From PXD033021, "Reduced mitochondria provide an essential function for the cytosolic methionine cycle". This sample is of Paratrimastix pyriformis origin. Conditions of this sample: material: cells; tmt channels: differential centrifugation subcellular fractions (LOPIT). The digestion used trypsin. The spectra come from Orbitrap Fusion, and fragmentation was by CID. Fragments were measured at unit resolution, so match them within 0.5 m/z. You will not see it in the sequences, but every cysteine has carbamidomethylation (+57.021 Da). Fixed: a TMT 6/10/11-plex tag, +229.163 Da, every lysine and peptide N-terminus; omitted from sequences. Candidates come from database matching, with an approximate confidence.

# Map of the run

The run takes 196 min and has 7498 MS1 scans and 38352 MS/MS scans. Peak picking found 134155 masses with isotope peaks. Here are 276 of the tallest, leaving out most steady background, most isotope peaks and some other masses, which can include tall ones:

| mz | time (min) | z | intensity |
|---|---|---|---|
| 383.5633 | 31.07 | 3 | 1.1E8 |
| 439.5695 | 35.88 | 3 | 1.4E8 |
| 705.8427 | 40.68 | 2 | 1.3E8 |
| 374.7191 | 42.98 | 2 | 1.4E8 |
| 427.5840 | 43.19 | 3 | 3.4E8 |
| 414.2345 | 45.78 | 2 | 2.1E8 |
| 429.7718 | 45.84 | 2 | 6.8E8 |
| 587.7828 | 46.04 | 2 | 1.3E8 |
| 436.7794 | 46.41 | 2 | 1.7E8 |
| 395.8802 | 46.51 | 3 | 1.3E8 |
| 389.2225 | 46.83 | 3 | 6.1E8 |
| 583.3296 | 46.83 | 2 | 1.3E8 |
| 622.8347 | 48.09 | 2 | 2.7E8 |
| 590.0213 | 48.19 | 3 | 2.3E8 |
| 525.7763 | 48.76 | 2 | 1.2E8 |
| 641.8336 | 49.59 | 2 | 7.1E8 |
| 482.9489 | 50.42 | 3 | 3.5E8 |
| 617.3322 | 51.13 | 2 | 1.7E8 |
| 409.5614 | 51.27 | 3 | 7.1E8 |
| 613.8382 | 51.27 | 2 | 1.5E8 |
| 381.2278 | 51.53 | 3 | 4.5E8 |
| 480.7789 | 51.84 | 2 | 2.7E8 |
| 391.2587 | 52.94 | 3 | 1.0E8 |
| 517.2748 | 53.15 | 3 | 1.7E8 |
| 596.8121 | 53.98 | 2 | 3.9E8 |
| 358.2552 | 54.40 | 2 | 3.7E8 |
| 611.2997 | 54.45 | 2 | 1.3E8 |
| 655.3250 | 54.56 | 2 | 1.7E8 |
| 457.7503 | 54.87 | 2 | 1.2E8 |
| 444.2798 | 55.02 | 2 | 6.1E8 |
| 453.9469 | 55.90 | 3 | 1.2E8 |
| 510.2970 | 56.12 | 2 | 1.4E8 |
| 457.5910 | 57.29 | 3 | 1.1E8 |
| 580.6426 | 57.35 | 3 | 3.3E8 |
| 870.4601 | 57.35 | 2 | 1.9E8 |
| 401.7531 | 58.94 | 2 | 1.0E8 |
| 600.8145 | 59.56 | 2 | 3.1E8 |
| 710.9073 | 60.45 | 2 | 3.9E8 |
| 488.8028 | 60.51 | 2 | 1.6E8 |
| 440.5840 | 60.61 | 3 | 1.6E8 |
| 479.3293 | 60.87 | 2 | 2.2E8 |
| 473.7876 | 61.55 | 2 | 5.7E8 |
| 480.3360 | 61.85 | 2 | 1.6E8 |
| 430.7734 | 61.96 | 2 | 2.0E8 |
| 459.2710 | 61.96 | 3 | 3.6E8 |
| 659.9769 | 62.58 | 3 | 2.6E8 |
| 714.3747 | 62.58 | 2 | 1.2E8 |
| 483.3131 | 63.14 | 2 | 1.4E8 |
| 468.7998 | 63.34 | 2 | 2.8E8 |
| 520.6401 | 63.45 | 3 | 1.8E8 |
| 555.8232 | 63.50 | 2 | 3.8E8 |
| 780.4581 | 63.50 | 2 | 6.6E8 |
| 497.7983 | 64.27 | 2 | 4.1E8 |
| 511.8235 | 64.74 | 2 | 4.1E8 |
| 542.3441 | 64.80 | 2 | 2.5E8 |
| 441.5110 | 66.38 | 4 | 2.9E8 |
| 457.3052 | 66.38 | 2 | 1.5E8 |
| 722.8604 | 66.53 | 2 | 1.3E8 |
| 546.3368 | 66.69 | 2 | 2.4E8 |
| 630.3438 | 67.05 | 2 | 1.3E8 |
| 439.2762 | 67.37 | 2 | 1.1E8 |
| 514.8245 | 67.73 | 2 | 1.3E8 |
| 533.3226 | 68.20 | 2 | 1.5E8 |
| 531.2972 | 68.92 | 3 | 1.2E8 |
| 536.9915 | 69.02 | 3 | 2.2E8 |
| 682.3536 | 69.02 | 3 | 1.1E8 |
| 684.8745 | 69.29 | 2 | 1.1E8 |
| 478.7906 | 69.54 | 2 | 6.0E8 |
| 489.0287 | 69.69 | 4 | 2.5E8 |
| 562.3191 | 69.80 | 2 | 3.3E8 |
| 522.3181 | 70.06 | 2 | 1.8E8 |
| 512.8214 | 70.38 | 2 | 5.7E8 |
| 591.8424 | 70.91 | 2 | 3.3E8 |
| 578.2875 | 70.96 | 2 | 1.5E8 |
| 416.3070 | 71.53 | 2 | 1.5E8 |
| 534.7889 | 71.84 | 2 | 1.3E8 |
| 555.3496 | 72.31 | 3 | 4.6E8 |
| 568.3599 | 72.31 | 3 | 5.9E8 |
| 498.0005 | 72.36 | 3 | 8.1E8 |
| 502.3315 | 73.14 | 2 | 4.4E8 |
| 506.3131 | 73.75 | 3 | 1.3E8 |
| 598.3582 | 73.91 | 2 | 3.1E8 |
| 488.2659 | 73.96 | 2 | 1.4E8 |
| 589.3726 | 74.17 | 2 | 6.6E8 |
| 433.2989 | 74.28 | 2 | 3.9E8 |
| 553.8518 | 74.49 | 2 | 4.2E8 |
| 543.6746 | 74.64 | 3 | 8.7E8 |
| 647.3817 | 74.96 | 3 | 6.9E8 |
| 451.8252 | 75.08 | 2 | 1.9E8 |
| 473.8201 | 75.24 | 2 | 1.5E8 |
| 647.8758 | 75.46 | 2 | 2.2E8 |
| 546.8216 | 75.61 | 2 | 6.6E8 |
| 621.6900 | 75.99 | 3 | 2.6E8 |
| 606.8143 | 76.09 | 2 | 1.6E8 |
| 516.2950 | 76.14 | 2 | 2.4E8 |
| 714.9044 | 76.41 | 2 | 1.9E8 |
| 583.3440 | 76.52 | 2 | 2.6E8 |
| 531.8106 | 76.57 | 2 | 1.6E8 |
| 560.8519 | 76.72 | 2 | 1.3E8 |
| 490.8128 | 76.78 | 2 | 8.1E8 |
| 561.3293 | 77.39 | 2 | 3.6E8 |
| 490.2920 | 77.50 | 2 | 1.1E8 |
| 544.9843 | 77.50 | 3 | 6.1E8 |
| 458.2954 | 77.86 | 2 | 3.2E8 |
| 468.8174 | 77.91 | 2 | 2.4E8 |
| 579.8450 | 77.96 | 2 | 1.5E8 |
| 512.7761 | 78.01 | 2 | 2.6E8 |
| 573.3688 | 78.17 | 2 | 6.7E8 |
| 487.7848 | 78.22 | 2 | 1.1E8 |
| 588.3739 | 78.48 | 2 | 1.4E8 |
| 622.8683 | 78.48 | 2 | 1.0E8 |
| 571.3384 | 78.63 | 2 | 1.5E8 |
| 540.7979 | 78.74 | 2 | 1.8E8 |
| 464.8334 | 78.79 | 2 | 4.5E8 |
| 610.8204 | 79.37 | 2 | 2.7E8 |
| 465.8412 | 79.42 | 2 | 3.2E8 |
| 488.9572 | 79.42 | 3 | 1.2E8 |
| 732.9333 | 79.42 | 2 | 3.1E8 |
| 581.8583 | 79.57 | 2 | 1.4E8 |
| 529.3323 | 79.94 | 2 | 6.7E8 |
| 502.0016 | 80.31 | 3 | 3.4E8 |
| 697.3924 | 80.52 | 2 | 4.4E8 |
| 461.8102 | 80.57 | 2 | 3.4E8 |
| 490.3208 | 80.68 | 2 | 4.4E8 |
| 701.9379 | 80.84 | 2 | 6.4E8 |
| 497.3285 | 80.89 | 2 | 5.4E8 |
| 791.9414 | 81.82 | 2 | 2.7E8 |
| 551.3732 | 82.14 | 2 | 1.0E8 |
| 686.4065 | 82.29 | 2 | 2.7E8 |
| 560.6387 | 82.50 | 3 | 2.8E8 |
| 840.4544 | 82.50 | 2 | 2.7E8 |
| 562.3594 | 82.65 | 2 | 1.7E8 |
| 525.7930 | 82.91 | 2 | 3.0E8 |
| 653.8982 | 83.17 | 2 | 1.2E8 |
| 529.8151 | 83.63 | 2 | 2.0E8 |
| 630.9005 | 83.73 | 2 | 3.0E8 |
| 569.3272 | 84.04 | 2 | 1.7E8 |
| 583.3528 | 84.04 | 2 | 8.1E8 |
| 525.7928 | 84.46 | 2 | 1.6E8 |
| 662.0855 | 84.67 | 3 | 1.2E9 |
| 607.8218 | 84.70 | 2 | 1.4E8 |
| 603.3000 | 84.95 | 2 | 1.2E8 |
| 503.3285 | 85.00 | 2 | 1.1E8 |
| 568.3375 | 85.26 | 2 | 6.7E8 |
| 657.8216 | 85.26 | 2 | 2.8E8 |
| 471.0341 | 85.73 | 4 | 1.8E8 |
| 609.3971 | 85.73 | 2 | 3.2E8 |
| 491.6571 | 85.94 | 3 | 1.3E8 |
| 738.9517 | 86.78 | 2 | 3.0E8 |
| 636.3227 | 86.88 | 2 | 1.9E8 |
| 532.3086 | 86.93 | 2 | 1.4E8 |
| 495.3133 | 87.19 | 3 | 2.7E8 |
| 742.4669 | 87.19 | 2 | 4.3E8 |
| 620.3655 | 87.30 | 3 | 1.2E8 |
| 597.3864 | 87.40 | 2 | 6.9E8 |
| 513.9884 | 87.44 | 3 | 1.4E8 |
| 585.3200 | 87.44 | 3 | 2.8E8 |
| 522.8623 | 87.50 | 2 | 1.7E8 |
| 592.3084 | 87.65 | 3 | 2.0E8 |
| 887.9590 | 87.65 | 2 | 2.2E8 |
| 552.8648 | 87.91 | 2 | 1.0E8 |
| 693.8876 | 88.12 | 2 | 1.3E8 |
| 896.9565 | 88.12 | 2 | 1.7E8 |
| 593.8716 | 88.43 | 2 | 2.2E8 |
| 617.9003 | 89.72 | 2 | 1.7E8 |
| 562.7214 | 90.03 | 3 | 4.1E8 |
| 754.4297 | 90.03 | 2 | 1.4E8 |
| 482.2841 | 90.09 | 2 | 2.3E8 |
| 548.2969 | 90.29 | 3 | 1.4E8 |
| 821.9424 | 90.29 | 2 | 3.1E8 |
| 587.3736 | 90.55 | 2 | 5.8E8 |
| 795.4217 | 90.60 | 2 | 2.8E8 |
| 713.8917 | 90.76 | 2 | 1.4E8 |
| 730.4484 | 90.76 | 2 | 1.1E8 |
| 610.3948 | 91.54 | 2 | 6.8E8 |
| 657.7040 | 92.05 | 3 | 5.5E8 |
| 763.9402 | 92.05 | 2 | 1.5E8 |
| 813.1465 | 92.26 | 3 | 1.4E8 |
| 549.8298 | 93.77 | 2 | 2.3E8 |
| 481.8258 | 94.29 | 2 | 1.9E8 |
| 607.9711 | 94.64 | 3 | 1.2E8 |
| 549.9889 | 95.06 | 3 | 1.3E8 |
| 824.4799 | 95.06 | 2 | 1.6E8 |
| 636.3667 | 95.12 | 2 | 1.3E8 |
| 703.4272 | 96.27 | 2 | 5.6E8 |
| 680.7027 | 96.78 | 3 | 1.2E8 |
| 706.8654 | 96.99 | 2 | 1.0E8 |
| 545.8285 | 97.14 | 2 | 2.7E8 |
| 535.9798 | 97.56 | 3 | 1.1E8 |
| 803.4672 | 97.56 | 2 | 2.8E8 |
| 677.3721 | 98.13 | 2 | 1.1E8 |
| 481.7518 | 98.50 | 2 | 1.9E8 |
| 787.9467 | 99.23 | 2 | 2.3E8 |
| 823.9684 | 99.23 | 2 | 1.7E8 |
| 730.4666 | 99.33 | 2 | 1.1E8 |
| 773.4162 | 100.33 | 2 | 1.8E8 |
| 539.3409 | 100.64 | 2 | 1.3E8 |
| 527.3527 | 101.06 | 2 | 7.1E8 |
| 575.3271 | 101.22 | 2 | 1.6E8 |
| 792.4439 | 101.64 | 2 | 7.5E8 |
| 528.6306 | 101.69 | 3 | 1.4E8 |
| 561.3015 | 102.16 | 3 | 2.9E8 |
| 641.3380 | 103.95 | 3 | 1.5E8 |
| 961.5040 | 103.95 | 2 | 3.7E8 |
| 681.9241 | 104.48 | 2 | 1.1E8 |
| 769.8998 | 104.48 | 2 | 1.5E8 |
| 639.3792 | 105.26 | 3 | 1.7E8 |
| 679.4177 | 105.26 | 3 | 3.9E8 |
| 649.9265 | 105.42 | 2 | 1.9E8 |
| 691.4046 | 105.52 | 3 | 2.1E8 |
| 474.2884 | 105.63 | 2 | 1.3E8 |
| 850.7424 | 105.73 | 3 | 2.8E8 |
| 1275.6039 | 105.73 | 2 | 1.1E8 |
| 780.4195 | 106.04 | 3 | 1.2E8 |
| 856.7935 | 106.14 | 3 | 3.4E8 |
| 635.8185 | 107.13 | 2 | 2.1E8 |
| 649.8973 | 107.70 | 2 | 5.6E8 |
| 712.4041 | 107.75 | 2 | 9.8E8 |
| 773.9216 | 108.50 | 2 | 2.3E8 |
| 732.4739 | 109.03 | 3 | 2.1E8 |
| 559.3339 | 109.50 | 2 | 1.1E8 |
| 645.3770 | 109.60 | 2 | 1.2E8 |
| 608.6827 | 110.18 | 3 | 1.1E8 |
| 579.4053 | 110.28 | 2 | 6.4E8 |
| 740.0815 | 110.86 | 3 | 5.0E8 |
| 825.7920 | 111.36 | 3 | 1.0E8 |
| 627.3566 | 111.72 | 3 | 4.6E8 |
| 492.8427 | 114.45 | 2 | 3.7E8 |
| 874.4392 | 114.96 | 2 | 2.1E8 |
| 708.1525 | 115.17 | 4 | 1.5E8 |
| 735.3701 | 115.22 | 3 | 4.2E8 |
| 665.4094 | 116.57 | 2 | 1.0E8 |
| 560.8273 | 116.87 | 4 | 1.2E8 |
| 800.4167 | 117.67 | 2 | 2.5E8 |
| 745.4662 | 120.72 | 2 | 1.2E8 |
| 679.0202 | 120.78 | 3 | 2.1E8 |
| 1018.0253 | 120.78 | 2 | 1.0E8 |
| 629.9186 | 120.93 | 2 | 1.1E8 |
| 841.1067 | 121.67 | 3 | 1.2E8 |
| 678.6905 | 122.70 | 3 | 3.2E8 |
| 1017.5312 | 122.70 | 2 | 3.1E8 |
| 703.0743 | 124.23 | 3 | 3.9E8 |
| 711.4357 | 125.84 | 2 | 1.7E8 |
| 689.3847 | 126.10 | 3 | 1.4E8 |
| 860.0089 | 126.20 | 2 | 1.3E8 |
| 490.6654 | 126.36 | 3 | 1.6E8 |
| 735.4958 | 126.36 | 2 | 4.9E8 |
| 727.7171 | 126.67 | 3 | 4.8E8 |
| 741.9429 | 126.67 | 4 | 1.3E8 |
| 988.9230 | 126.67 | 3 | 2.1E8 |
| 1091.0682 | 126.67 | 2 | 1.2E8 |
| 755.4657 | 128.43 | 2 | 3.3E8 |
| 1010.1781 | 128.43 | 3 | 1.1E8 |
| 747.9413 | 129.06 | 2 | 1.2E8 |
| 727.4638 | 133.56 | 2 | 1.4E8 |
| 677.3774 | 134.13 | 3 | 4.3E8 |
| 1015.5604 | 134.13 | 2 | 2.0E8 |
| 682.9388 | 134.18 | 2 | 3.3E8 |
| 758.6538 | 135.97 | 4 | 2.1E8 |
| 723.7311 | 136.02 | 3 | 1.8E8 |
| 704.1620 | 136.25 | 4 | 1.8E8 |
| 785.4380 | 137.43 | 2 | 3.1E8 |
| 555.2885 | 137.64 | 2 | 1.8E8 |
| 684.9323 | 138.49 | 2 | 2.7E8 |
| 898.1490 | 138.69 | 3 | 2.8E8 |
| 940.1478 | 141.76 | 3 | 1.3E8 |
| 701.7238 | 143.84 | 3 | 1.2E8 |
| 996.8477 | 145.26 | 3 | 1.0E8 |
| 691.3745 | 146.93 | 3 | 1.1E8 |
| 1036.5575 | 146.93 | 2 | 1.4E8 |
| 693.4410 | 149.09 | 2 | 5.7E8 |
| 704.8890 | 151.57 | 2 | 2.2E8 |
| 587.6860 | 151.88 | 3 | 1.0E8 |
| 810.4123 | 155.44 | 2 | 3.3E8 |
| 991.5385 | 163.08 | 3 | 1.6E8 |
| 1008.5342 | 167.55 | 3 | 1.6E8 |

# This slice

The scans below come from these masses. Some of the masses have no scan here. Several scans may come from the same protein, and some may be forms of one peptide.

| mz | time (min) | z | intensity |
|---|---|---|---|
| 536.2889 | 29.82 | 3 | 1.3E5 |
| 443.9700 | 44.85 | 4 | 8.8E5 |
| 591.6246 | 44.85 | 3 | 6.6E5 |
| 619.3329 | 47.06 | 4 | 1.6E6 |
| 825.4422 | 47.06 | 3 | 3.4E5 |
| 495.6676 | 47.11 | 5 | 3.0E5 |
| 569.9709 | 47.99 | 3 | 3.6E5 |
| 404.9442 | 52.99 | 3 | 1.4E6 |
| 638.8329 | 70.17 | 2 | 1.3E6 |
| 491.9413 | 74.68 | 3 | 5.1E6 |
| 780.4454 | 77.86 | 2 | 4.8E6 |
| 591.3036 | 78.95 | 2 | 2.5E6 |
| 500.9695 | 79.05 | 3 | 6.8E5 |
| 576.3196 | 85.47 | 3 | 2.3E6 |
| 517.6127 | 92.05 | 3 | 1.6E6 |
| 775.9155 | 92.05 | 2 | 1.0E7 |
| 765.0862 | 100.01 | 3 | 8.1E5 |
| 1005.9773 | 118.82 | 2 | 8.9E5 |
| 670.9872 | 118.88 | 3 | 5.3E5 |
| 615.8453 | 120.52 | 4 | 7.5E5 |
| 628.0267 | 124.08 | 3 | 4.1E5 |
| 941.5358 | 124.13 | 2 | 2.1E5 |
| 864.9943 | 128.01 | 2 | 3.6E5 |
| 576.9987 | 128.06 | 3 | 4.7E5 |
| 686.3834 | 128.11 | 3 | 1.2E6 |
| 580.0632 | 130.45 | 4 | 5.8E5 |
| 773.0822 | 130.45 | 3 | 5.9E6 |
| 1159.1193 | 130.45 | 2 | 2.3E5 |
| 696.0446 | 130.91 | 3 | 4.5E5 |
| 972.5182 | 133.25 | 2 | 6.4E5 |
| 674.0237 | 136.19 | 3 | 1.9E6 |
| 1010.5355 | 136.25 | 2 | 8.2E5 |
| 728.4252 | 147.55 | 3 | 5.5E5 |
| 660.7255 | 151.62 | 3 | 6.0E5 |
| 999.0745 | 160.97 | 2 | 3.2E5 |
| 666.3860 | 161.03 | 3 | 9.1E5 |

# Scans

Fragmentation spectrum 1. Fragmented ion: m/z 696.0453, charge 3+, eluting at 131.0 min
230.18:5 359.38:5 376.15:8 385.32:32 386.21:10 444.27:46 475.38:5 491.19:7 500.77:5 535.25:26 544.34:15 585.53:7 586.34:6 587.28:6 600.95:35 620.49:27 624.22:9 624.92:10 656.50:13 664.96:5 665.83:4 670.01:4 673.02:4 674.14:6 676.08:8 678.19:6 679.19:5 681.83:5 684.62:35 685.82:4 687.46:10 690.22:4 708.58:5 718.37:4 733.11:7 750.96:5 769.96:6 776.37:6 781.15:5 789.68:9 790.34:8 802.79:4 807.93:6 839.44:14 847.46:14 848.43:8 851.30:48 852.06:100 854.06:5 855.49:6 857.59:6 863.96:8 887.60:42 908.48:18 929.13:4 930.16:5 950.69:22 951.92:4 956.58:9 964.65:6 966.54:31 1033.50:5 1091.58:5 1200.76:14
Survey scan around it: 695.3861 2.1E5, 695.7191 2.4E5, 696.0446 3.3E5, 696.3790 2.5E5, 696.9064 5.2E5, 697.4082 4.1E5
Top hit: MLLMEMLRPGQGDLPR
Assignment confidence: strong
Source protein: Pre-mRNA-splicing factor ATP-dependent RNA helicase prp16 (PAPYR_6608, A0ABQ8UET9)
Annotation:
  385.32 y3
  386.21 y3 M+1
  620.49 y11^2
  624.22 b8^2
  673.02 b9^2
  676.08 y12-H2O^2
  684.62 y12^2
  718.37 b4
  839.44 y8
  847.46 b5
  848.43 b5 M+1
  851.30 b13^2
  908.48 b14^2
  956.58 b15^2
  1091.58 b7

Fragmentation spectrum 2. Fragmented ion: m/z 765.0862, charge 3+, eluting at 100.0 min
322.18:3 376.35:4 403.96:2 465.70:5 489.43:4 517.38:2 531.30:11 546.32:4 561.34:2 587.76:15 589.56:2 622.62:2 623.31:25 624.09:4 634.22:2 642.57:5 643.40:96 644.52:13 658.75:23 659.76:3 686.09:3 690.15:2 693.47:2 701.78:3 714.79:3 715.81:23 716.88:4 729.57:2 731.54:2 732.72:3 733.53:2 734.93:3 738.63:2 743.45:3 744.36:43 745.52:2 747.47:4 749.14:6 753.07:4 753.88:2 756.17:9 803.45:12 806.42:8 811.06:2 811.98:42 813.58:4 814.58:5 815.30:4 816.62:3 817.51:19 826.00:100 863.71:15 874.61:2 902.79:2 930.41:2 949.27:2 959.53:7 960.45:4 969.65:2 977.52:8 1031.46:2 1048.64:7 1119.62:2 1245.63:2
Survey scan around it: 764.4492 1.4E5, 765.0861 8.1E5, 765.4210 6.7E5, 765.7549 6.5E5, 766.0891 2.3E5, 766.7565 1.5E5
Top hit: IYTHGEMLAANGYPGLK
Assignment confidence: very strong
Source protein: Hydroxylamine reductase (PAPYR_8970, A0ABQ8U9F8)
Annotation:
  322.18 y4^2
  376.35 y1
  465.70 b6^2
  531.30 b7^2
  546.32 y3
  587.76 b8^2
  623.31 b9^2
  643.40 y4
  644.52 y4 M+1
  658.75 b10^2
  715.81 b11^2
  744.36 b4 or b12^2
  806.42 y5
  826.00 b13^2
  874.61 b14^2
  930.41 b6
  977.52 y7
  1048.64 y8
  1119.62 y9
  1245.63 b9

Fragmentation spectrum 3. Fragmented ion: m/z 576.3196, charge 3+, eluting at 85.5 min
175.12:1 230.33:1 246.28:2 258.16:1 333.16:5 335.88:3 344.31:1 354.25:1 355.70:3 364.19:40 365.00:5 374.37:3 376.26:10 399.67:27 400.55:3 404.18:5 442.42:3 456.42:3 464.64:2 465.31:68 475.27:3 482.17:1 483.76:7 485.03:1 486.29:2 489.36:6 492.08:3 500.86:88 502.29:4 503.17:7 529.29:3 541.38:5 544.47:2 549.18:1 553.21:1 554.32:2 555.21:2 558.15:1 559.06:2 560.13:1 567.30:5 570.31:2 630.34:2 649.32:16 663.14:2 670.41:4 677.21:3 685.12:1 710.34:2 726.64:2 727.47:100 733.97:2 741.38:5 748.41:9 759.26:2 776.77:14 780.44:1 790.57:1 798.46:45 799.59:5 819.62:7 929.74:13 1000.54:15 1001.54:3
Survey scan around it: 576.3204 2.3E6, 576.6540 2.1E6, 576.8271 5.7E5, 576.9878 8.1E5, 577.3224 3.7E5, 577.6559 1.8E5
Top hit: LVVEQMAPQQQAR
Assignment confidence: very strong
Source protein: Ribosomal RNA-processing protein 43 (PAPYR_3458, A0ABQ8UUM0)
Annotation:
  246.28 y2
  364.19 y6^2
  374.37 y3
  399.67 y7^2
  442.42 b2
  465.31 y8^2 or b6^2
  500.86 b7^2
  502.29 y4
  529.29 y9^2
  541.38 b3
  630.34 y5
  670.41 b4
  710.34 y6-NH3
  727.47 y6
  741.38 b11^2
  776.77 b12^2
  798.46 y7 or b5
  929.74 b6
  1000.54 b7
  1001.54 b7 M+1

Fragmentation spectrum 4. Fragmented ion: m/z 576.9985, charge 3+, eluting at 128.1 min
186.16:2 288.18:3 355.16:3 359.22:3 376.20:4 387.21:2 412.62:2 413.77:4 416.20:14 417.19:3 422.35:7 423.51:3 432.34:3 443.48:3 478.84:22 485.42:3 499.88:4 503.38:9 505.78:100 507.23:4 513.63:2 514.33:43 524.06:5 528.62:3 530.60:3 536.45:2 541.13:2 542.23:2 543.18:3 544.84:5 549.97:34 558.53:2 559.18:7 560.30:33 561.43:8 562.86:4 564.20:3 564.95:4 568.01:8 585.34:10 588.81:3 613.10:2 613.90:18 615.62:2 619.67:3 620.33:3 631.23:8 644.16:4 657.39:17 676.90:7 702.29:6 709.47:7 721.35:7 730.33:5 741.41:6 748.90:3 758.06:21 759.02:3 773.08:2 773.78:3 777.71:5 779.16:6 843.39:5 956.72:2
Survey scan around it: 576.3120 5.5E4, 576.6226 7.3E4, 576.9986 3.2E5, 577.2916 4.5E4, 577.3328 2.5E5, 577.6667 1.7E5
Top hit: SVADQILAAAGSGALR
Assignment confidence: very strong
Source protein: Hydroxylamine reductase (PAPYR_8970, A0ABQ8U9F8)
Annotation:
  288.18 y2
  359.22 y3
  387.21 y9^2
  416.20 y4 or b2
  478.84 b7^2
  503.38 y5
  505.78 b8-H2O^2
  514.33 b8^2
  542.23 y6-H2O
  543.18 y6-NH3
  549.97 b9^2
  560.30 y6
  561.43 y6 M+1
  585.34 b10^2
  613.90 b11^2
  631.23 y7
  657.39 y14^2 or b12^2
  702.29 y8
  721.35 b14^2
  730.33 b5
  843.39 b6

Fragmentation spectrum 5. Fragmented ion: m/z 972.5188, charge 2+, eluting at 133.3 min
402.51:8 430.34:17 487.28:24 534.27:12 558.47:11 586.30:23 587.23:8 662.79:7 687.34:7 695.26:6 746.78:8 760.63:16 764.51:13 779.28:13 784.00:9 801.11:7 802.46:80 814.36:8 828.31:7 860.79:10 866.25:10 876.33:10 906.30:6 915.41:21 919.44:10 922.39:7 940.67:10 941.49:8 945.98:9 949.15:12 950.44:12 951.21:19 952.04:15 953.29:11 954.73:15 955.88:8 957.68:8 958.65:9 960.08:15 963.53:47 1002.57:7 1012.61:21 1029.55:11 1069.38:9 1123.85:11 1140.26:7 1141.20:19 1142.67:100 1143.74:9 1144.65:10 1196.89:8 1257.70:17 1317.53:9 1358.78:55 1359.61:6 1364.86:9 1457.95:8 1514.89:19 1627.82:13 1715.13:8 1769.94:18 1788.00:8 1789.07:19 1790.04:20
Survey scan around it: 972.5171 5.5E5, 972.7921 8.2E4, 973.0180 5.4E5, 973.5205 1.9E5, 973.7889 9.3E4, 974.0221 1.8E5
Top hit: SLGVTDLSTFNYLER
Assignment confidence: very strong
Source protein: Pre-mRNA-splicing factor ATP-dependent RNA helicase prp16 (PAPYR_6608, A0ABQ8UET9)
Annotation:
  402.51 a2
  430.34 b2
  487.28 b3
  558.47 a4
  586.30 b4
  587.23 b4 M+1
  687.34 b5
  802.46 b6
  814.36 y14^2
  915.41 b7
  963.53 parent-H2O^2
  1002.57 b8
  1029.55 y8
  1142.67 y9
  1143.74 y9 M+1
  1257.70 y10
  1358.78 y11
  1359.61 y11 M+1
  1364.86 b11
  1457.95 y12
  1514.89 y13
  1627.82 y14
  1769.94 b14

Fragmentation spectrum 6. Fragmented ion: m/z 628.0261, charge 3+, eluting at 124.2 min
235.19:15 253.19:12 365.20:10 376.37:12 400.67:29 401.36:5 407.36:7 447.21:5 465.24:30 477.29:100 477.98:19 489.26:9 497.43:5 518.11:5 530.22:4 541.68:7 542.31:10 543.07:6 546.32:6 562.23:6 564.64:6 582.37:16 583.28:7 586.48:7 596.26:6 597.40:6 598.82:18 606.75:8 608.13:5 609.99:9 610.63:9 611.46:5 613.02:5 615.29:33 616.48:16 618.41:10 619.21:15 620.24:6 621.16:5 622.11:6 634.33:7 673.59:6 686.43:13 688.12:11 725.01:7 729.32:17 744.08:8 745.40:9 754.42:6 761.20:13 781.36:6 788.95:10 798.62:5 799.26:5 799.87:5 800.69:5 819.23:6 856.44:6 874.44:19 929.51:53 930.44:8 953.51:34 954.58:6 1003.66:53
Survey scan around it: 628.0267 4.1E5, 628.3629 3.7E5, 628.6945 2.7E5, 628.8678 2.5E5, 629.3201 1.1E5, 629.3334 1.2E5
Top hit: APALFAEPGLAPETIR
Assignment confidence: very strong
Source protein: Uncharacterized protein (PAPYR_3286, A0ABQ8USY0)
Annotation:
  235.19 b3^2
  365.20 b5^2
  400.67 y7^2 or b6^2
  465.24 b7^2
  477.29 y9^2
  541.68 y10^2
  582.37 b4
  583.28 b4 M+1
  598.82 b10^2
  615.29 y5
  616.48 y5 M+1
  634.33 b11^2
  686.43 y6
  729.32 b5
  788.95 b14-H2O^2
  856.44 y8
  929.51 b7
  930.44 b7 M+1
  953.51 y9
  954.58 y9 M+1

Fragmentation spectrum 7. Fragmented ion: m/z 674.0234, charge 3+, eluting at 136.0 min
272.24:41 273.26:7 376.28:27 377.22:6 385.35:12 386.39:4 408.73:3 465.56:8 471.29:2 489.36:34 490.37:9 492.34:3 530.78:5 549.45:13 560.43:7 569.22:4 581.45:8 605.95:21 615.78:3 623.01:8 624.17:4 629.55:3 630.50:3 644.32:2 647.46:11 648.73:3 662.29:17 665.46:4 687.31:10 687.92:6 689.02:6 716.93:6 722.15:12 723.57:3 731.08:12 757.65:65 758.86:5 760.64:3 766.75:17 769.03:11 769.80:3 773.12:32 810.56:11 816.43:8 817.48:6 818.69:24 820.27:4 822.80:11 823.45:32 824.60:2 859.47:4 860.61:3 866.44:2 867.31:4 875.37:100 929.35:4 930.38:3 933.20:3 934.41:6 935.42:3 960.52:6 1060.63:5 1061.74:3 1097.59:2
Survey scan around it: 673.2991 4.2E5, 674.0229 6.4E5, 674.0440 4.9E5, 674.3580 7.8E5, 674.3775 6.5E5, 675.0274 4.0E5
Top hit: DFPGAVLMTTNCVIPR
Assignment confidence: strong
Source protein: Hydroxylamine reductase (PAPYR_8970, A0ABQ8U9F8)
Annotation:
  272.24 y2
  385.35 y3
  386.39 y3 M+1
  465.56 b7^2
  492.34 b2
  581.45 b9^2
  644.32 y5
  687.92 y12^2
  769.03 b12^2
  816.43 b6
  818.69 b13^2
  859.47 y7
  875.37 b14^2
  960.52 y8
  1060.63 b8
  1061.74 b8 M+1

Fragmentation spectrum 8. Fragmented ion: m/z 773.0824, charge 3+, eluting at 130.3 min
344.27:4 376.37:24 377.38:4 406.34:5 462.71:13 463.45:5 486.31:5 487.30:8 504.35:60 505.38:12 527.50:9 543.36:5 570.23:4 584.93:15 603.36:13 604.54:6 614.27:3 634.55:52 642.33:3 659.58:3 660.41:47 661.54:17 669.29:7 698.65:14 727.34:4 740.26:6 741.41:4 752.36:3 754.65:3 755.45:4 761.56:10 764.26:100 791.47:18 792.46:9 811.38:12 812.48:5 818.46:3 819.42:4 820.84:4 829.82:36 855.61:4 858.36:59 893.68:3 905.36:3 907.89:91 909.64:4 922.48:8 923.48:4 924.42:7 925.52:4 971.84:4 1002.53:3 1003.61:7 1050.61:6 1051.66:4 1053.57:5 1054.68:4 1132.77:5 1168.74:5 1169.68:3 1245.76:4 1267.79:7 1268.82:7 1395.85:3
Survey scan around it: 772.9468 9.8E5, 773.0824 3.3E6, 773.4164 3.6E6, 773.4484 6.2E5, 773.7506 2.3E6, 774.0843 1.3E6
Top hit: NPEVAALEDVQMMGVQK
Assignment confidence: very strong
Source protein: Hydroxylamine reductase (PAPYR_8970, A0ABQ8U9F8)
Annotation:
  344.27 b1
  376.37 y1
  377.38 y1 M+1
  462.71 b7^2
  486.31 y2-H2O
  487.30 y2-NH3
  504.35 y2
  505.38 y2 M+1
  527.50 b8^2
  570.23 b3
  584.93 b9^2
  603.36 y3
  604.54 y3 M+1
  634.55 b10^2
  660.41 y4
  661.54 y4 M+1
  669.29 b4
  698.65 b11^2
  764.26 b12^2
  791.47 y5
  792.46 y5 M+1
  811.38 b6
  812.48 b6 M+1
  829.82 b13^2
  858.36 b14^2
  907.89 b15^2
  922.48 y6
  923.48 y6 M+1
  924.42 b7
  925.52 b7 M+1
  1050.61 y7
  1051.66 y7 M+1
  1053.57 b8
  1054.68 b8 M+1
  1267.79 b10
  1395.85 b11

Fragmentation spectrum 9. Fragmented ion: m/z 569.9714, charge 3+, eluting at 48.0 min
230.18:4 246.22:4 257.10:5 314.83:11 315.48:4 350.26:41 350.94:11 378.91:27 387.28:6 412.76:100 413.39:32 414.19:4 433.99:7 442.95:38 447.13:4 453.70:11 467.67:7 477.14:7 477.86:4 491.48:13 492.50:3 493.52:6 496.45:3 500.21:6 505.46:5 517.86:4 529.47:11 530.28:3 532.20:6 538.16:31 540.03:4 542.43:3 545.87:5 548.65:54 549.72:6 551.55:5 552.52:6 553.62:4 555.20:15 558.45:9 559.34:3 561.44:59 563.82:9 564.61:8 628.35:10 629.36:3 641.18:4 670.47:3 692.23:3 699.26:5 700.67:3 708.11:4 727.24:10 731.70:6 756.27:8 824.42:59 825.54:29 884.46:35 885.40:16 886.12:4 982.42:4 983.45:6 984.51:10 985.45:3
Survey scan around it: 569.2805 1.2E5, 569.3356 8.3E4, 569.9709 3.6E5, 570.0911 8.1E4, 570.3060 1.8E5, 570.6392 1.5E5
Top hit: AAQQAGQPPTPGEAR
Assignment confidence: very strong
Source protein: TFIIS N-terminal domain-containing protein (PAPYR_9620, A0ABQ8U820)
Annotation:
  246.22 y2
  314.83 b4^2
  350.26 b5^2
  378.91 b6^2
  412.76 y8^2
  442.95 b7^2
  491.48 b8^2
  500.21 b3
  505.46 y10^2
  529.47 y5
  530.28 y5 M+1
  628.35 b4
  629.36 b4 M+1
  699.26 b5
  727.24 y7
  756.27 b6
  824.42 y8
  825.54 y8 M+1
  884.46 b7
  885.40 b7 M+1

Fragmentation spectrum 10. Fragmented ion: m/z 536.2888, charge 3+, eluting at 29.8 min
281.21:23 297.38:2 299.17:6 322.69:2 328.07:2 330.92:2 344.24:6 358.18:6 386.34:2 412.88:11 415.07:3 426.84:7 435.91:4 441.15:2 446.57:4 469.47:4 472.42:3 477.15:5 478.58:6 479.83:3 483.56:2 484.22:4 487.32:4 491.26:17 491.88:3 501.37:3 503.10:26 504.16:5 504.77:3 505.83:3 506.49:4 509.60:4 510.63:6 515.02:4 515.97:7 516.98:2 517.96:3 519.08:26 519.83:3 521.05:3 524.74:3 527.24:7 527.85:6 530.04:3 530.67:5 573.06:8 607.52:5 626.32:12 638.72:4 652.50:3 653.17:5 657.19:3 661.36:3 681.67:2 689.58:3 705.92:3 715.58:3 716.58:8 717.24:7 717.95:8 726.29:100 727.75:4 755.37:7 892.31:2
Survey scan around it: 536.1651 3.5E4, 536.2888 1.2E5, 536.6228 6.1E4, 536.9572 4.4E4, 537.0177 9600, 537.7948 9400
Top hit: KGAHEYCQR
Assignment confidence: very strong
Source protein: Pre-mRNA-splicing factor ATP-dependent RNA helicase prp16 (PAPYR_6608, A0ABQ8UET9)
Annotation:
  491.26 b5^2
  626.32 y4
  715.58 b3
  755.37 y5
  892.31 y6

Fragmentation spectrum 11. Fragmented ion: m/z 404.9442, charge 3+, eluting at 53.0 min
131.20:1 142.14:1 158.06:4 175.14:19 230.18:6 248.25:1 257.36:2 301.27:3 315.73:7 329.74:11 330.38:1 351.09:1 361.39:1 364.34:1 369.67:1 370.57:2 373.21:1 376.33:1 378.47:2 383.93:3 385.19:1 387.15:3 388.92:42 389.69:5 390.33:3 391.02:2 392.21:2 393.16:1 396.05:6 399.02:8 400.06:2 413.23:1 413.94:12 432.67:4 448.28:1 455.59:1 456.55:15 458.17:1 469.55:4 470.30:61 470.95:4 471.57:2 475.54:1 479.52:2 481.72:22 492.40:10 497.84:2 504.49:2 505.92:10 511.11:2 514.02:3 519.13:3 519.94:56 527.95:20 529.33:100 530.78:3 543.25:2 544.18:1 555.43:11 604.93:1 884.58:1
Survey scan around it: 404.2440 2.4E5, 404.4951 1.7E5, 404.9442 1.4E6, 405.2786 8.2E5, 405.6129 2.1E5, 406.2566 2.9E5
Top hit: no reliable match

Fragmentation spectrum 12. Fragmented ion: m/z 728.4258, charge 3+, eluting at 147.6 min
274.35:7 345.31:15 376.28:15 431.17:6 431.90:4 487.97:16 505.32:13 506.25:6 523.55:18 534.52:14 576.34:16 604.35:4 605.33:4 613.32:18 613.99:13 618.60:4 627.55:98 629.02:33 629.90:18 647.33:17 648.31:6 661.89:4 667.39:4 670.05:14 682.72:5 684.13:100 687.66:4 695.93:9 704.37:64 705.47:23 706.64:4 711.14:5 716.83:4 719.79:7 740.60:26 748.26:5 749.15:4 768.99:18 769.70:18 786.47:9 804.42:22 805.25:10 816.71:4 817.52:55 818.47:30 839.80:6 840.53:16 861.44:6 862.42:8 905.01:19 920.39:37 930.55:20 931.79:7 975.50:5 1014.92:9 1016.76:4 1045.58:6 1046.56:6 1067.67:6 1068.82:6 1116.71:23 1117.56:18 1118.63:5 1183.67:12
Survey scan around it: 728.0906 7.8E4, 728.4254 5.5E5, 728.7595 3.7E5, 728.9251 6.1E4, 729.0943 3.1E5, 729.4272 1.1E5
Top hit: no confident match

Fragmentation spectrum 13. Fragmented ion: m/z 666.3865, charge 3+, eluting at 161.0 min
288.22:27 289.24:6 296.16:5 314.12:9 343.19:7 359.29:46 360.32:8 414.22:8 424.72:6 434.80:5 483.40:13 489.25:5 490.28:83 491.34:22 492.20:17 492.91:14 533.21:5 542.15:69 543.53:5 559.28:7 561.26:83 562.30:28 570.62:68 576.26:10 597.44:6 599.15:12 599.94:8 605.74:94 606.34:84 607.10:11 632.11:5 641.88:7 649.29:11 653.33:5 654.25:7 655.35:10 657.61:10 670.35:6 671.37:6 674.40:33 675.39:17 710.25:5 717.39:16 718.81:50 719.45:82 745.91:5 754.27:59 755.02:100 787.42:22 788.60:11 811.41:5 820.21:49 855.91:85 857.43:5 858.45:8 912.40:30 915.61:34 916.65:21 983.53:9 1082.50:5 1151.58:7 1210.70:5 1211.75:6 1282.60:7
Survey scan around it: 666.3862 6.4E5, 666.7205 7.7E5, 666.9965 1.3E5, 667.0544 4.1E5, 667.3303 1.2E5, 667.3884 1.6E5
Top hit: LAQQPTDVGALLAMALR
Assignment confidence: very strong
Source protein: Hydroxylamine reductase (PAPYR_8970, A0ABQ8U9F8)
Annotation:
  288.22 y2
  343.19 b1
  359.29 y3
  360.32 y3 M+1
  414.22 b2
  490.28 y4
  491.34 y4 M+1
  542.15 b8^2
  561.26 y5
  562.30 y5 M+1
  570.62 b9^2
  605.74 b10^2
  655.35 y13-H2O^2
  670.35 b4
  674.40 y6
  675.39 y6 M+1
  718.81 b12^2
  754.27 b13^2
  787.42 y7
  788.60 y7 M+1
  820.21 b14^2
  855.91 b15^2
  858.45 y8
  912.40 b16^2
  915.61 y9
  916.65 y9 M+1
  983.53 b7
  1082.50 b8
  1210.70 b10

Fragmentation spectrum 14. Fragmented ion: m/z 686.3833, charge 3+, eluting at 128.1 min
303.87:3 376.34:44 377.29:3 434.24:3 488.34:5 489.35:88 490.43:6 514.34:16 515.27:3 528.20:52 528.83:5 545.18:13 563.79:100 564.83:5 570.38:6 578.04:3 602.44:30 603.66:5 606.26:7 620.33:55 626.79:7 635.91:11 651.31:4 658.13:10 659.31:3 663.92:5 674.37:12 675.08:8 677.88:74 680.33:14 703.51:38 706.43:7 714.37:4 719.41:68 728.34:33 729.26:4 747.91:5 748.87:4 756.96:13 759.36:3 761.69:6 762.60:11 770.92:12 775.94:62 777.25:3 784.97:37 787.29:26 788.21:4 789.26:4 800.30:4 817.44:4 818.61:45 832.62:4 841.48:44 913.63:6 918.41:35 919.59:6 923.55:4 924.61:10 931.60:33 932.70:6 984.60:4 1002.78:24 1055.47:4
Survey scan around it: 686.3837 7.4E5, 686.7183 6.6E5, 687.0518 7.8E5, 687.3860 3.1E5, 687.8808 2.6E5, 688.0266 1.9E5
Top hit: EADIEMHALDTLLK
Assignment confidence: very strong
Source protein: TBC1 domain family member 2B (PAPYR_3316, A0ABQ8USI2)
Annotation:
  376.34 y1
  377.29 y1 M+1
  489.35 y2
  490.43 y2 M+1
  528.20 b7^2
  545.18 b3
  563.79 b8^2
  570.38 y8^2
  602.44 y3
  620.33 b9^2
  635.91 y9^2
  677.88 b10^2
  680.33 parent-H2O^3
  703.51 y4
  719.41 b11-H2O^2
  728.34 b11^2
  756.96 y11^2
  759.36 a5
  775.94 b12-H2O^2
  784.97 b12^2
  787.29 b5
  788.21 b5 M+1
  818.61 y5
  841.48 b13^2
  913.63 y6-H2O
  918.41 b6
  919.59 b6 M+1
  931.60 y6
  932.70 y6 M+1
  984.60 y7-H2O
  1002.78 y7
  1055.47 b7

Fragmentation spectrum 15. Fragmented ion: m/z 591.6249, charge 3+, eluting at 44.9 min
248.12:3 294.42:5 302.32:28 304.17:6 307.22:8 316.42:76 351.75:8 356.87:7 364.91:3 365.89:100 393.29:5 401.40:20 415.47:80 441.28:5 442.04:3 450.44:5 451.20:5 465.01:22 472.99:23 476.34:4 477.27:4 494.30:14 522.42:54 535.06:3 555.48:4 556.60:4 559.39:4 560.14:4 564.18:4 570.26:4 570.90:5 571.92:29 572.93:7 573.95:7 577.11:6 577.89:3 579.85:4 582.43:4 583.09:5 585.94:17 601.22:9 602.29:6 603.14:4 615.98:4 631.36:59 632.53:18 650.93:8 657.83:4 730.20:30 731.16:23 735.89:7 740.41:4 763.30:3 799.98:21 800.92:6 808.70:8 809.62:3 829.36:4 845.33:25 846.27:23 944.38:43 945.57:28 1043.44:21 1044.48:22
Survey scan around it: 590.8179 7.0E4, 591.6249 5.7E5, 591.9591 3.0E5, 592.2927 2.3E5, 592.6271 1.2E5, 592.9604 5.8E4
Top hit: YTHVVVDECHER
Assignment confidence: very strong
Source protein: Pre-mRNA-splicing factor ATP-dependent RNA helicase prp16 (PAPYR_6608, A0ABQ8UET9)
Annotation:
  304.17 y2
  316.42 b3^2
  365.89 b4^2 or y5^2
  393.29 b1
  415.47 b5^2
  441.28 y3
  465.01 b6^2
  472.99 y7^2
  476.34 b2-H2O
  494.30 b2
  522.42 b7^2 or y8^2
  571.92 y9^2
  585.94 parent-H2O^3
  601.22 y4
  631.36 b3
  632.53 b3 M+1
  730.20 y5
  799.98 b11^2
  845.33 y6
  944.38 y7
  945.57 y7 M+1
  1043.44 y8

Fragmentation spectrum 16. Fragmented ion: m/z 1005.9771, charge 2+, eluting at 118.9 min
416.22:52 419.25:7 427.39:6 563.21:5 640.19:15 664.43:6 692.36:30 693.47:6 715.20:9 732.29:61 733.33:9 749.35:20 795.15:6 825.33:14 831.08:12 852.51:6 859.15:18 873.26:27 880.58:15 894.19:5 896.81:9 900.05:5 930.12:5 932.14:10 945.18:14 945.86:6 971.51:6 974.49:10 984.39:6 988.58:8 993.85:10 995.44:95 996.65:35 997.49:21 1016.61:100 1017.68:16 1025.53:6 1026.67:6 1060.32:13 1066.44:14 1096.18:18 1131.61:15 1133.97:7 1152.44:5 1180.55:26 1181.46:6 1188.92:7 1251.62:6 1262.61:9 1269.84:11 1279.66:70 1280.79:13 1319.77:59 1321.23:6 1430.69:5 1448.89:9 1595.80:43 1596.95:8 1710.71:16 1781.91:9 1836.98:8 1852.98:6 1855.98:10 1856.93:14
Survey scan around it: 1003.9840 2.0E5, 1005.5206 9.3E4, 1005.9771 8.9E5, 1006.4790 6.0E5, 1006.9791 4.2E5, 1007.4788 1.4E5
Top hit: ADFEGMDANVPSEIMR
Assignment confidence: very strong
Source protein: Pre-mRNA-splicing factor ATP-dependent RNA helicase prp16 (PAPYR_6608, A0ABQ8UET9)
Annotation:
  416.22 b2
  419.25 y3
  563.21 b3
  664.43 a4
  692.36 b4
  693.47 b4 M+1
  732.29 y6
  733.33 y6 M+1
  749.35 b5
  852.51 a6
  880.58 b6
  995.44 b7
  1016.61 y9
  1017.68 y9 M+1
  1066.44 b8
  1131.61 y10
  1152.44 a9
  1180.55 b9
  1181.46 b9 M+1
  1251.62 a10
  1262.61 y11
  1279.66 b10
  1280.79 b10 M+1
  1319.77 y12
  1430.69 y13-H2O
  1448.89 y13
  1595.80 y14
  1596.95 y14 M+1
  1710.71 y15
  1836.98 b15

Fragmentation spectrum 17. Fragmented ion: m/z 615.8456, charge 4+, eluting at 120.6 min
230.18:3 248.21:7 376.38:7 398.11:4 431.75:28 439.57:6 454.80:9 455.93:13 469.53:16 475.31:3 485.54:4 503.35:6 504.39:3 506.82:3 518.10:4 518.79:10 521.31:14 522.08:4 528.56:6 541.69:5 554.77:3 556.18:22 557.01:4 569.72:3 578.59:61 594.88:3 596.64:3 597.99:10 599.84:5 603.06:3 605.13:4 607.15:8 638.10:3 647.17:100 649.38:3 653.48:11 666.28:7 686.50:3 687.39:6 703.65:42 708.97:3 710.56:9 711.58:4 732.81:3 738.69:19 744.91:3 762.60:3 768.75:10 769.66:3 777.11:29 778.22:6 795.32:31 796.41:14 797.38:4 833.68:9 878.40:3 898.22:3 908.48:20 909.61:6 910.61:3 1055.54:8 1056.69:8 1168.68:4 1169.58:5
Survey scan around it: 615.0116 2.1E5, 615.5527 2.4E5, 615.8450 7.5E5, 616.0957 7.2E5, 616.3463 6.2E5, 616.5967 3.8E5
Top hit: unassigned

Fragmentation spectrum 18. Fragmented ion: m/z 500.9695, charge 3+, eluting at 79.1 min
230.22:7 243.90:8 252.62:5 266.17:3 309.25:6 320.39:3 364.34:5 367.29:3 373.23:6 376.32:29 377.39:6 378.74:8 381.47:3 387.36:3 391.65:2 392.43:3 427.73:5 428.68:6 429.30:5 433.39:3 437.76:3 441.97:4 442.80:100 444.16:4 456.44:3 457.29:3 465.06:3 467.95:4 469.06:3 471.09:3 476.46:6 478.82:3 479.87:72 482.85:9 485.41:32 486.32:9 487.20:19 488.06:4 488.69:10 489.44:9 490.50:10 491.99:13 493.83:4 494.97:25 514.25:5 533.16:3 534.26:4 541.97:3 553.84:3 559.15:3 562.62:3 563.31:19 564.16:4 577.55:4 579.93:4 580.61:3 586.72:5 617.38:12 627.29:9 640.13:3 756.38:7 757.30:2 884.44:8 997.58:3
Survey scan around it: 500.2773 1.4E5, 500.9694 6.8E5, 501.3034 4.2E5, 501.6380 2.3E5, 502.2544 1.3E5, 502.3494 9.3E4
Top hit: HFLEQIQK
Assignment confidence: very strong
Source protein: Ribosomal RNA-processing protein 43 (PAPYR_3458, A0ABQ8UUM0)
Annotation:
  367.29 b1
  373.23 y4^2
  376.32 y1
  377.39 y1 M+1
  378.74 b4^2
  437.76 y5^2
  442.80 b5^2
  485.41 y6-H2O^2
  487.20 y2-NH3
  488.06 y2-NH3 M+1
  490.50 b6-H2O^2
  514.25 b2
  563.31 b7^2
  617.38 y3
  627.29 b3
  756.38 b4
  757.30 b4 M+1
  884.44 b5
  997.58 b6

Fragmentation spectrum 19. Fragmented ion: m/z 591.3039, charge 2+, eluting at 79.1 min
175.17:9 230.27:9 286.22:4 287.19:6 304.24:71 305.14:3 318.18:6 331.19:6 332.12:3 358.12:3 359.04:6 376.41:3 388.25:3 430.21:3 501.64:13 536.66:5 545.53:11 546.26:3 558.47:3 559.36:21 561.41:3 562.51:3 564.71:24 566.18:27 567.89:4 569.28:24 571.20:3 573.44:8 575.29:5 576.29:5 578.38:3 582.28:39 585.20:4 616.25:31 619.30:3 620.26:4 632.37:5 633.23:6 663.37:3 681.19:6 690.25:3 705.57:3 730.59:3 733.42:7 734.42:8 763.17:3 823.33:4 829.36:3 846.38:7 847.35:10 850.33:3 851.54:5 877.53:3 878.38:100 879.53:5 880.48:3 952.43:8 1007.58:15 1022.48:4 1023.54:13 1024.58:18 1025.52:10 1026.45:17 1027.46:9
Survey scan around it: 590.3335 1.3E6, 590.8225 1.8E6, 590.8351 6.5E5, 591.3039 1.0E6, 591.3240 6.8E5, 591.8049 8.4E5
Top hit: SLADFDER
Assignment confidence: strong
Source protein: Pre-mRNA-splicing factor ATP-dependent RNA helicase prp16 (PAPYR_6608, A0ABQ8UET9)
Annotation:
  175.17 y1
  286.22 y2-H2O
  287.19 y2-NH3
  304.24 y2
  430.21 b2
  566.18 y4
  582.28 parent-H2O^2
  616.25 b4
  663.37 y5-H2O
  681.19 y5
  734.42 y6-H2O
  847.35 y7-H2O
  878.38 b6
  879.53 b6 M+1
  1007.58 b7

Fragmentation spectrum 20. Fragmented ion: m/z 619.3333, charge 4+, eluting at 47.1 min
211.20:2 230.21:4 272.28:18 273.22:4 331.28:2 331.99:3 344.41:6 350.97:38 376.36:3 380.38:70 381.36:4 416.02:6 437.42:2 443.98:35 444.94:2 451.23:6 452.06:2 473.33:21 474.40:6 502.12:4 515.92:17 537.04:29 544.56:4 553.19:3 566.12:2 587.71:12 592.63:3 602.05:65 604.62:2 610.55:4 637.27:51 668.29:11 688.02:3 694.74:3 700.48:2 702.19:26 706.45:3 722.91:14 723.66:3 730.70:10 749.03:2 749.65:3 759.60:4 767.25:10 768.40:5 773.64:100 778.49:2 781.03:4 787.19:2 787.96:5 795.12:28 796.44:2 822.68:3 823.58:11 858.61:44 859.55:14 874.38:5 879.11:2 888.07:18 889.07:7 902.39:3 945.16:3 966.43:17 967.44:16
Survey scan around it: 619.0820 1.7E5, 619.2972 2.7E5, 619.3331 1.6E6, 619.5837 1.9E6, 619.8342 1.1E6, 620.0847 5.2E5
Top hit: KGDAAEGDAEGEGEARPK
Assignment confidence: very strong
Source protein: TFIIS N-terminal domain-containing protein (PAPYR_9620, A0ABQ8U820)
Annotation:
  350.97 y4^2
  376.36 y1
  380.38 b3^2
  443.98 y6^2
  473.33 y2
  474.40 y2 M+1
  515.92 b6^2
  537.04 y8^2
  637.27 b9^2 or y10^2
  668.29 b16^3
  700.48 y4
  702.19 b10^2
  722.91 y12^2
  730.70 b11^2
  759.60 b3
  795.12 b12^2
  823.58 b13^2
  858.61 y15^2
  888.07 b14^2

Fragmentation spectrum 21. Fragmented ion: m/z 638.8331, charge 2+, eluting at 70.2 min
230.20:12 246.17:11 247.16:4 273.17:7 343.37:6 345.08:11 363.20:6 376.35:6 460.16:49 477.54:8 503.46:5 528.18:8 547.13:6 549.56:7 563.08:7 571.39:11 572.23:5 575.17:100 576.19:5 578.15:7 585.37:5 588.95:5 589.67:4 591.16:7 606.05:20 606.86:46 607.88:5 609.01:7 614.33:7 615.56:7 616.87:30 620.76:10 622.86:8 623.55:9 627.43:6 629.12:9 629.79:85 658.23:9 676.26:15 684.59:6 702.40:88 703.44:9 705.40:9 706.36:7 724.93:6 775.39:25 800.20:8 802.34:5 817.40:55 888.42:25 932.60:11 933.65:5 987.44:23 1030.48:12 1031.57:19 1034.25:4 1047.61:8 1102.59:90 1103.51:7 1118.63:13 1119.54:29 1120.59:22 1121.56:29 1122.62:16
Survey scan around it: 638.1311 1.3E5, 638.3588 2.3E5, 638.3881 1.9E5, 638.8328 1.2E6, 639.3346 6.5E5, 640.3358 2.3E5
Top hit: DDDTVLVDR
Assignment confidence: very strong
Source protein: FYVE-type domain-containing protein (PAPYR_3429, A0ABQ8USS0)
Annotation:
  273.17 y2-NH3
  345.08 b1
  460.16 b2
  547.13 a3
  575.17 b3
  576.19 b3 M+1
  629.79 parent-H2O^2
  658.23 b4-H2O
  676.26 b4
  702.40 y6
  703.44 y6 M+1
  775.39 b5
  817.40 y7
  888.42 b6
  932.60 y8
  933.65 y8 M+1
  987.44 b7
  1102.59 b8
  1103.51 b8 M+1

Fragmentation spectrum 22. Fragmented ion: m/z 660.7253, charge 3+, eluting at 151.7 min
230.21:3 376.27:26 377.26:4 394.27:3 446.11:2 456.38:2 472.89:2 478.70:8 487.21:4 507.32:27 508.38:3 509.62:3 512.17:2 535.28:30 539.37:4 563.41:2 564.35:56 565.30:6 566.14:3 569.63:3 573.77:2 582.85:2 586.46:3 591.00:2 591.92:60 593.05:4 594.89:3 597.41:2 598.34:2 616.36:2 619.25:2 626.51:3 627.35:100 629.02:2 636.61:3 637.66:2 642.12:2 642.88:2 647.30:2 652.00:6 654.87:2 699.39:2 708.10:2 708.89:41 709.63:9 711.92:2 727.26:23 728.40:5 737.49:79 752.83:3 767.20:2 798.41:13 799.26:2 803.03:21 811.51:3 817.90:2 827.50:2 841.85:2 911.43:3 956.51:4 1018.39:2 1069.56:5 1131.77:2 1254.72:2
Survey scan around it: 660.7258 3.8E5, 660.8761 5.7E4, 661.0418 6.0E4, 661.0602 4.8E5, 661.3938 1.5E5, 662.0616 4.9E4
Top hit: TVVGLQELIAYGMK
Assignment confidence: very strong
Source protein: Hydroxylamine reductase (PAPYR_8970, A0ABQ8U9F8)
Annotation:
  376.27 y1
  377.26 y1 M+1
  456.38 y6^2
  478.70 b7^2
  507.32 y2
  508.38 y2 M+1
  535.28 b8^2
  564.35 y3
  565.30 y3 M+1
  586.46 b4
  591.92 b9^2
  627.35 b10^2
  699.39 b5
  708.89 b11^2
  727.26 y4
  737.49 b12^2
  798.41 y5
  799.26 y5 M+1
  803.03 b13^2
  827.50 b6
  911.43 y6
  956.51 b7
  1069.56 b8

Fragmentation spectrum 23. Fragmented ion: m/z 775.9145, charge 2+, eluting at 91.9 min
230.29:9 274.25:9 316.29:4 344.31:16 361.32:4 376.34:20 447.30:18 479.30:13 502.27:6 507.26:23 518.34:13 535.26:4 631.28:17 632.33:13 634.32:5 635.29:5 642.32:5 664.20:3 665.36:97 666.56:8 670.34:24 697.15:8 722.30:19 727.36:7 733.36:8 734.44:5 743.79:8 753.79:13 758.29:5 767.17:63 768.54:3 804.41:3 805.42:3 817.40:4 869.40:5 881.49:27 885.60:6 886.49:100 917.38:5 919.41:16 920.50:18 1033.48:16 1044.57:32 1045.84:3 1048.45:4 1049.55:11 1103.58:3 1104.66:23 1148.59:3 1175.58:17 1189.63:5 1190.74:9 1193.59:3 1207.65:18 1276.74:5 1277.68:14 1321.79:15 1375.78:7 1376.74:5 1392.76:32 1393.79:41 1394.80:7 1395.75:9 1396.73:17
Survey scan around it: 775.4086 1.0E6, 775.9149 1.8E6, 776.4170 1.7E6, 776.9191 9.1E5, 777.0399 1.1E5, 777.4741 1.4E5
Top hit: NYYTDFAAK
Assignment confidence: very strong
Source protein: Hydroxylamine reductase (PAPYR_8970, A0ABQ8U9F8)
Annotation:
  316.29 a1
  344.31 b1
  376.34 y1
  447.30 y2
  479.30 a2
  507.26 b2
  518.34 y3
  642.32 a3
  665.36 y4
  670.34 b3
  767.17 parent-H2O^2
  869.40 b5-NH3
  881.49 y6
  886.49 b5
  1033.48 b6
  1044.57 y7
  1104.66 b7
  1175.58 b8
  1189.63 y8-H2O
  1207.65 y8

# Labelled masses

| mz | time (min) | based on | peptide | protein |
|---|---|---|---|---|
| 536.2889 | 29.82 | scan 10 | KGAHEYCQR | Pre-mRNA-splicing factor ATP-dependent RNA helicase prp16 (A0ABQ8UET9) |
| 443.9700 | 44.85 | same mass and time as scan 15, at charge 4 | YTHVVVDECHER | Pre-mRNA-splicing factor ATP-dependent RNA helicase prp16 (A0ABQ8UET9) |
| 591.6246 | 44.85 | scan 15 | YTHVVVDECHER | Pre-mRNA-splicing factor ATP-dependent RNA helicase prp16 (A0ABQ8UET9) |
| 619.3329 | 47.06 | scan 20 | KGDAAEGDAEGEGEARPK | TFIIS N-terminal domain-containing protein (A0ABQ8U820) |
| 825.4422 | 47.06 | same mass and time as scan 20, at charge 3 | KGDAAEGDAEGEGEARPK | TFIIS N-terminal domain-containing protein (A0ABQ8U820) |
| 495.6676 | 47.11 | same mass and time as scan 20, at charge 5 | KGDAAEGDAEGEGEARPK | TFIIS N-terminal domain-containing protein (A0ABQ8U820) |
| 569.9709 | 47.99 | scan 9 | AAQQAGQPPTPGEAR | TFIIS N-terminal domain-containing protein (A0ABQ8U820) |
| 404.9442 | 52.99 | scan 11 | unknown | - |
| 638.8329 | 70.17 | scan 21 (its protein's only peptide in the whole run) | DDDTVLVDR | FYVE-type domain-containing protein (A0ABQ8USS0) (rests on one peptide) |
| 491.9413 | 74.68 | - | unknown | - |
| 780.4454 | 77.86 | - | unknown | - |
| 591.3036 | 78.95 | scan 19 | SLADFDER | Pre-mRNA-splicing factor ATP-dependent RNA helicase prp16 (A0ABQ8UET9) |
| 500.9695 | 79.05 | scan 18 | HFLEQIQK | Ribosomal RNA-processing protein 43 (A0ABQ8UUM0) |
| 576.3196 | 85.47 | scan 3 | LVVEQMAPQQQAR | Ribosomal RNA-processing protein 43 (A0ABQ8UUM0) |
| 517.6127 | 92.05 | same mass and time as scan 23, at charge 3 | NYYTDFAAK | Hydroxylamine reductase (A0ABQ8U9F8) |
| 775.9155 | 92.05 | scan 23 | NYYTDFAAK | Hydroxylamine reductase (A0ABQ8U9F8) |
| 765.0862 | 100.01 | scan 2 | IYTHGEMLAANGYPGLK | Hydroxylamine reductase (A0ABQ8U9F8) |
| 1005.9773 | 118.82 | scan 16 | ADFEGMDANVPSEIMR | Pre-mRNA-splicing factor ATP-dependent RNA helicase prp16 (A0ABQ8UET9) |
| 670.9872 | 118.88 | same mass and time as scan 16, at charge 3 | ADFEGMDANVPSEIMR | Pre-mRNA-splicing factor ATP-dependent RNA helicase prp16 (A0ABQ8UET9) |
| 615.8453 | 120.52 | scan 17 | unknown | - |
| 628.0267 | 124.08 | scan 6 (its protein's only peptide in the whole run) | APALFAEPGLAPETIR | Uncharacterized protein (A0ABQ8USY0) (rests on one peptide) |
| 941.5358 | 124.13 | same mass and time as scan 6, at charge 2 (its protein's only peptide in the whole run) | APALFAEPGLAPETIR | Uncharacterized protein (A0ABQ8USY0) (rests on one peptide) |
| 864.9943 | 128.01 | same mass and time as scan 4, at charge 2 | SVADQILAAAGSGALR | Hydroxylamine reductase (A0ABQ8U9F8) |
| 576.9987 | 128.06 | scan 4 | SVADQILAAAGSGALR | Hydroxylamine reductase (A0ABQ8U9F8) |
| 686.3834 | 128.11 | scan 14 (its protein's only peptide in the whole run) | EADIEMHALDTLLK | TBC1 domain family member 2B (A0ABQ8USI2) (rests on one peptide) |
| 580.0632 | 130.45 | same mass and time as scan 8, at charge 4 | NPEVAALEDVQMMGVQK | Hydroxylamine reductase (A0ABQ8U9F8) |
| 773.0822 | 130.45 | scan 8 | NPEVAALEDVQMMGVQK | Hydroxylamine reductase (A0ABQ8U9F8) |
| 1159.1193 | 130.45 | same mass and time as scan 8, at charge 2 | NPEVAALEDVQMMGVQK | Hydroxylamine reductase (A0ABQ8U9F8) |
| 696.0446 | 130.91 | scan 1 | MLLMEMLRPGQGDLPR | Pre-mRNA-splicing factor ATP-dependent RNA helicase prp16 (A0ABQ8UET9) |
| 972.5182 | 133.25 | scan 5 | SLGVTDLSTFNYLER | Pre-mRNA-splicing factor ATP-dependent RNA helicase prp16 (A0ABQ8UET9) |
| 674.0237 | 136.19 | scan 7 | DFPGAVLMTTNCVIPR | Hydroxylamine reductase (A0ABQ8U9F8) |
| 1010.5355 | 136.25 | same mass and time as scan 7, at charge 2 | DFPGAVLMTTNCVIPR | Hydroxylamine reductase (A0ABQ8U9F8) |
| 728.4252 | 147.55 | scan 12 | unknown | - |
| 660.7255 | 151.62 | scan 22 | TVVGLQELIAYGMK | Hydroxylamine reductase (A0ABQ8U9F8) |
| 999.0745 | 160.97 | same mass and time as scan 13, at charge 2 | LAQQPTDVGALLAMALR | Hydroxylamine reductase (A0ABQ8U9F8) |
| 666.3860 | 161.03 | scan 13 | LAQQPTDVGALLAMALR | Hydroxylamine reductase (A0ABQ8U9F8) |

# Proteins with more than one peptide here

- Scans 1, 5, 10, 15, 16 and 19: 6 peptides of Pre-mRNA-splicing factor ATP-dependent RNA helicase prp16 (PAPYR_6608, A0ABQ8UET9). These scans cover residues 173-200, 262-269, 417-432, 444-458 and 609-617 of its 898 residues.
- Scans 2, 4, 7, 8, 13, 22 and 23: 7 peptides of Hydroxylamine reductase (PAPYR_8970, A0ABQ8U9F8). These scans cover residues 33-49, 143-156, 186-202, 267-283, 305-320, 389-404 and 420-428 of its 687 residues.
- Scans 3 and 18: 2 peptides of Ribosomal RNA-processing protein 43 (PAPYR_3458, A0ABQ8UUM0). These scans cover residues 35-42 and 320-332 of its 351 residues.
- Scans 9 and 20: 2 peptides of TFIIS N-terminal domain-containing protein (PAPYR_9620, A0ABQ8U820). These scans cover residues 293-310 and 545-559 of its 653 residues.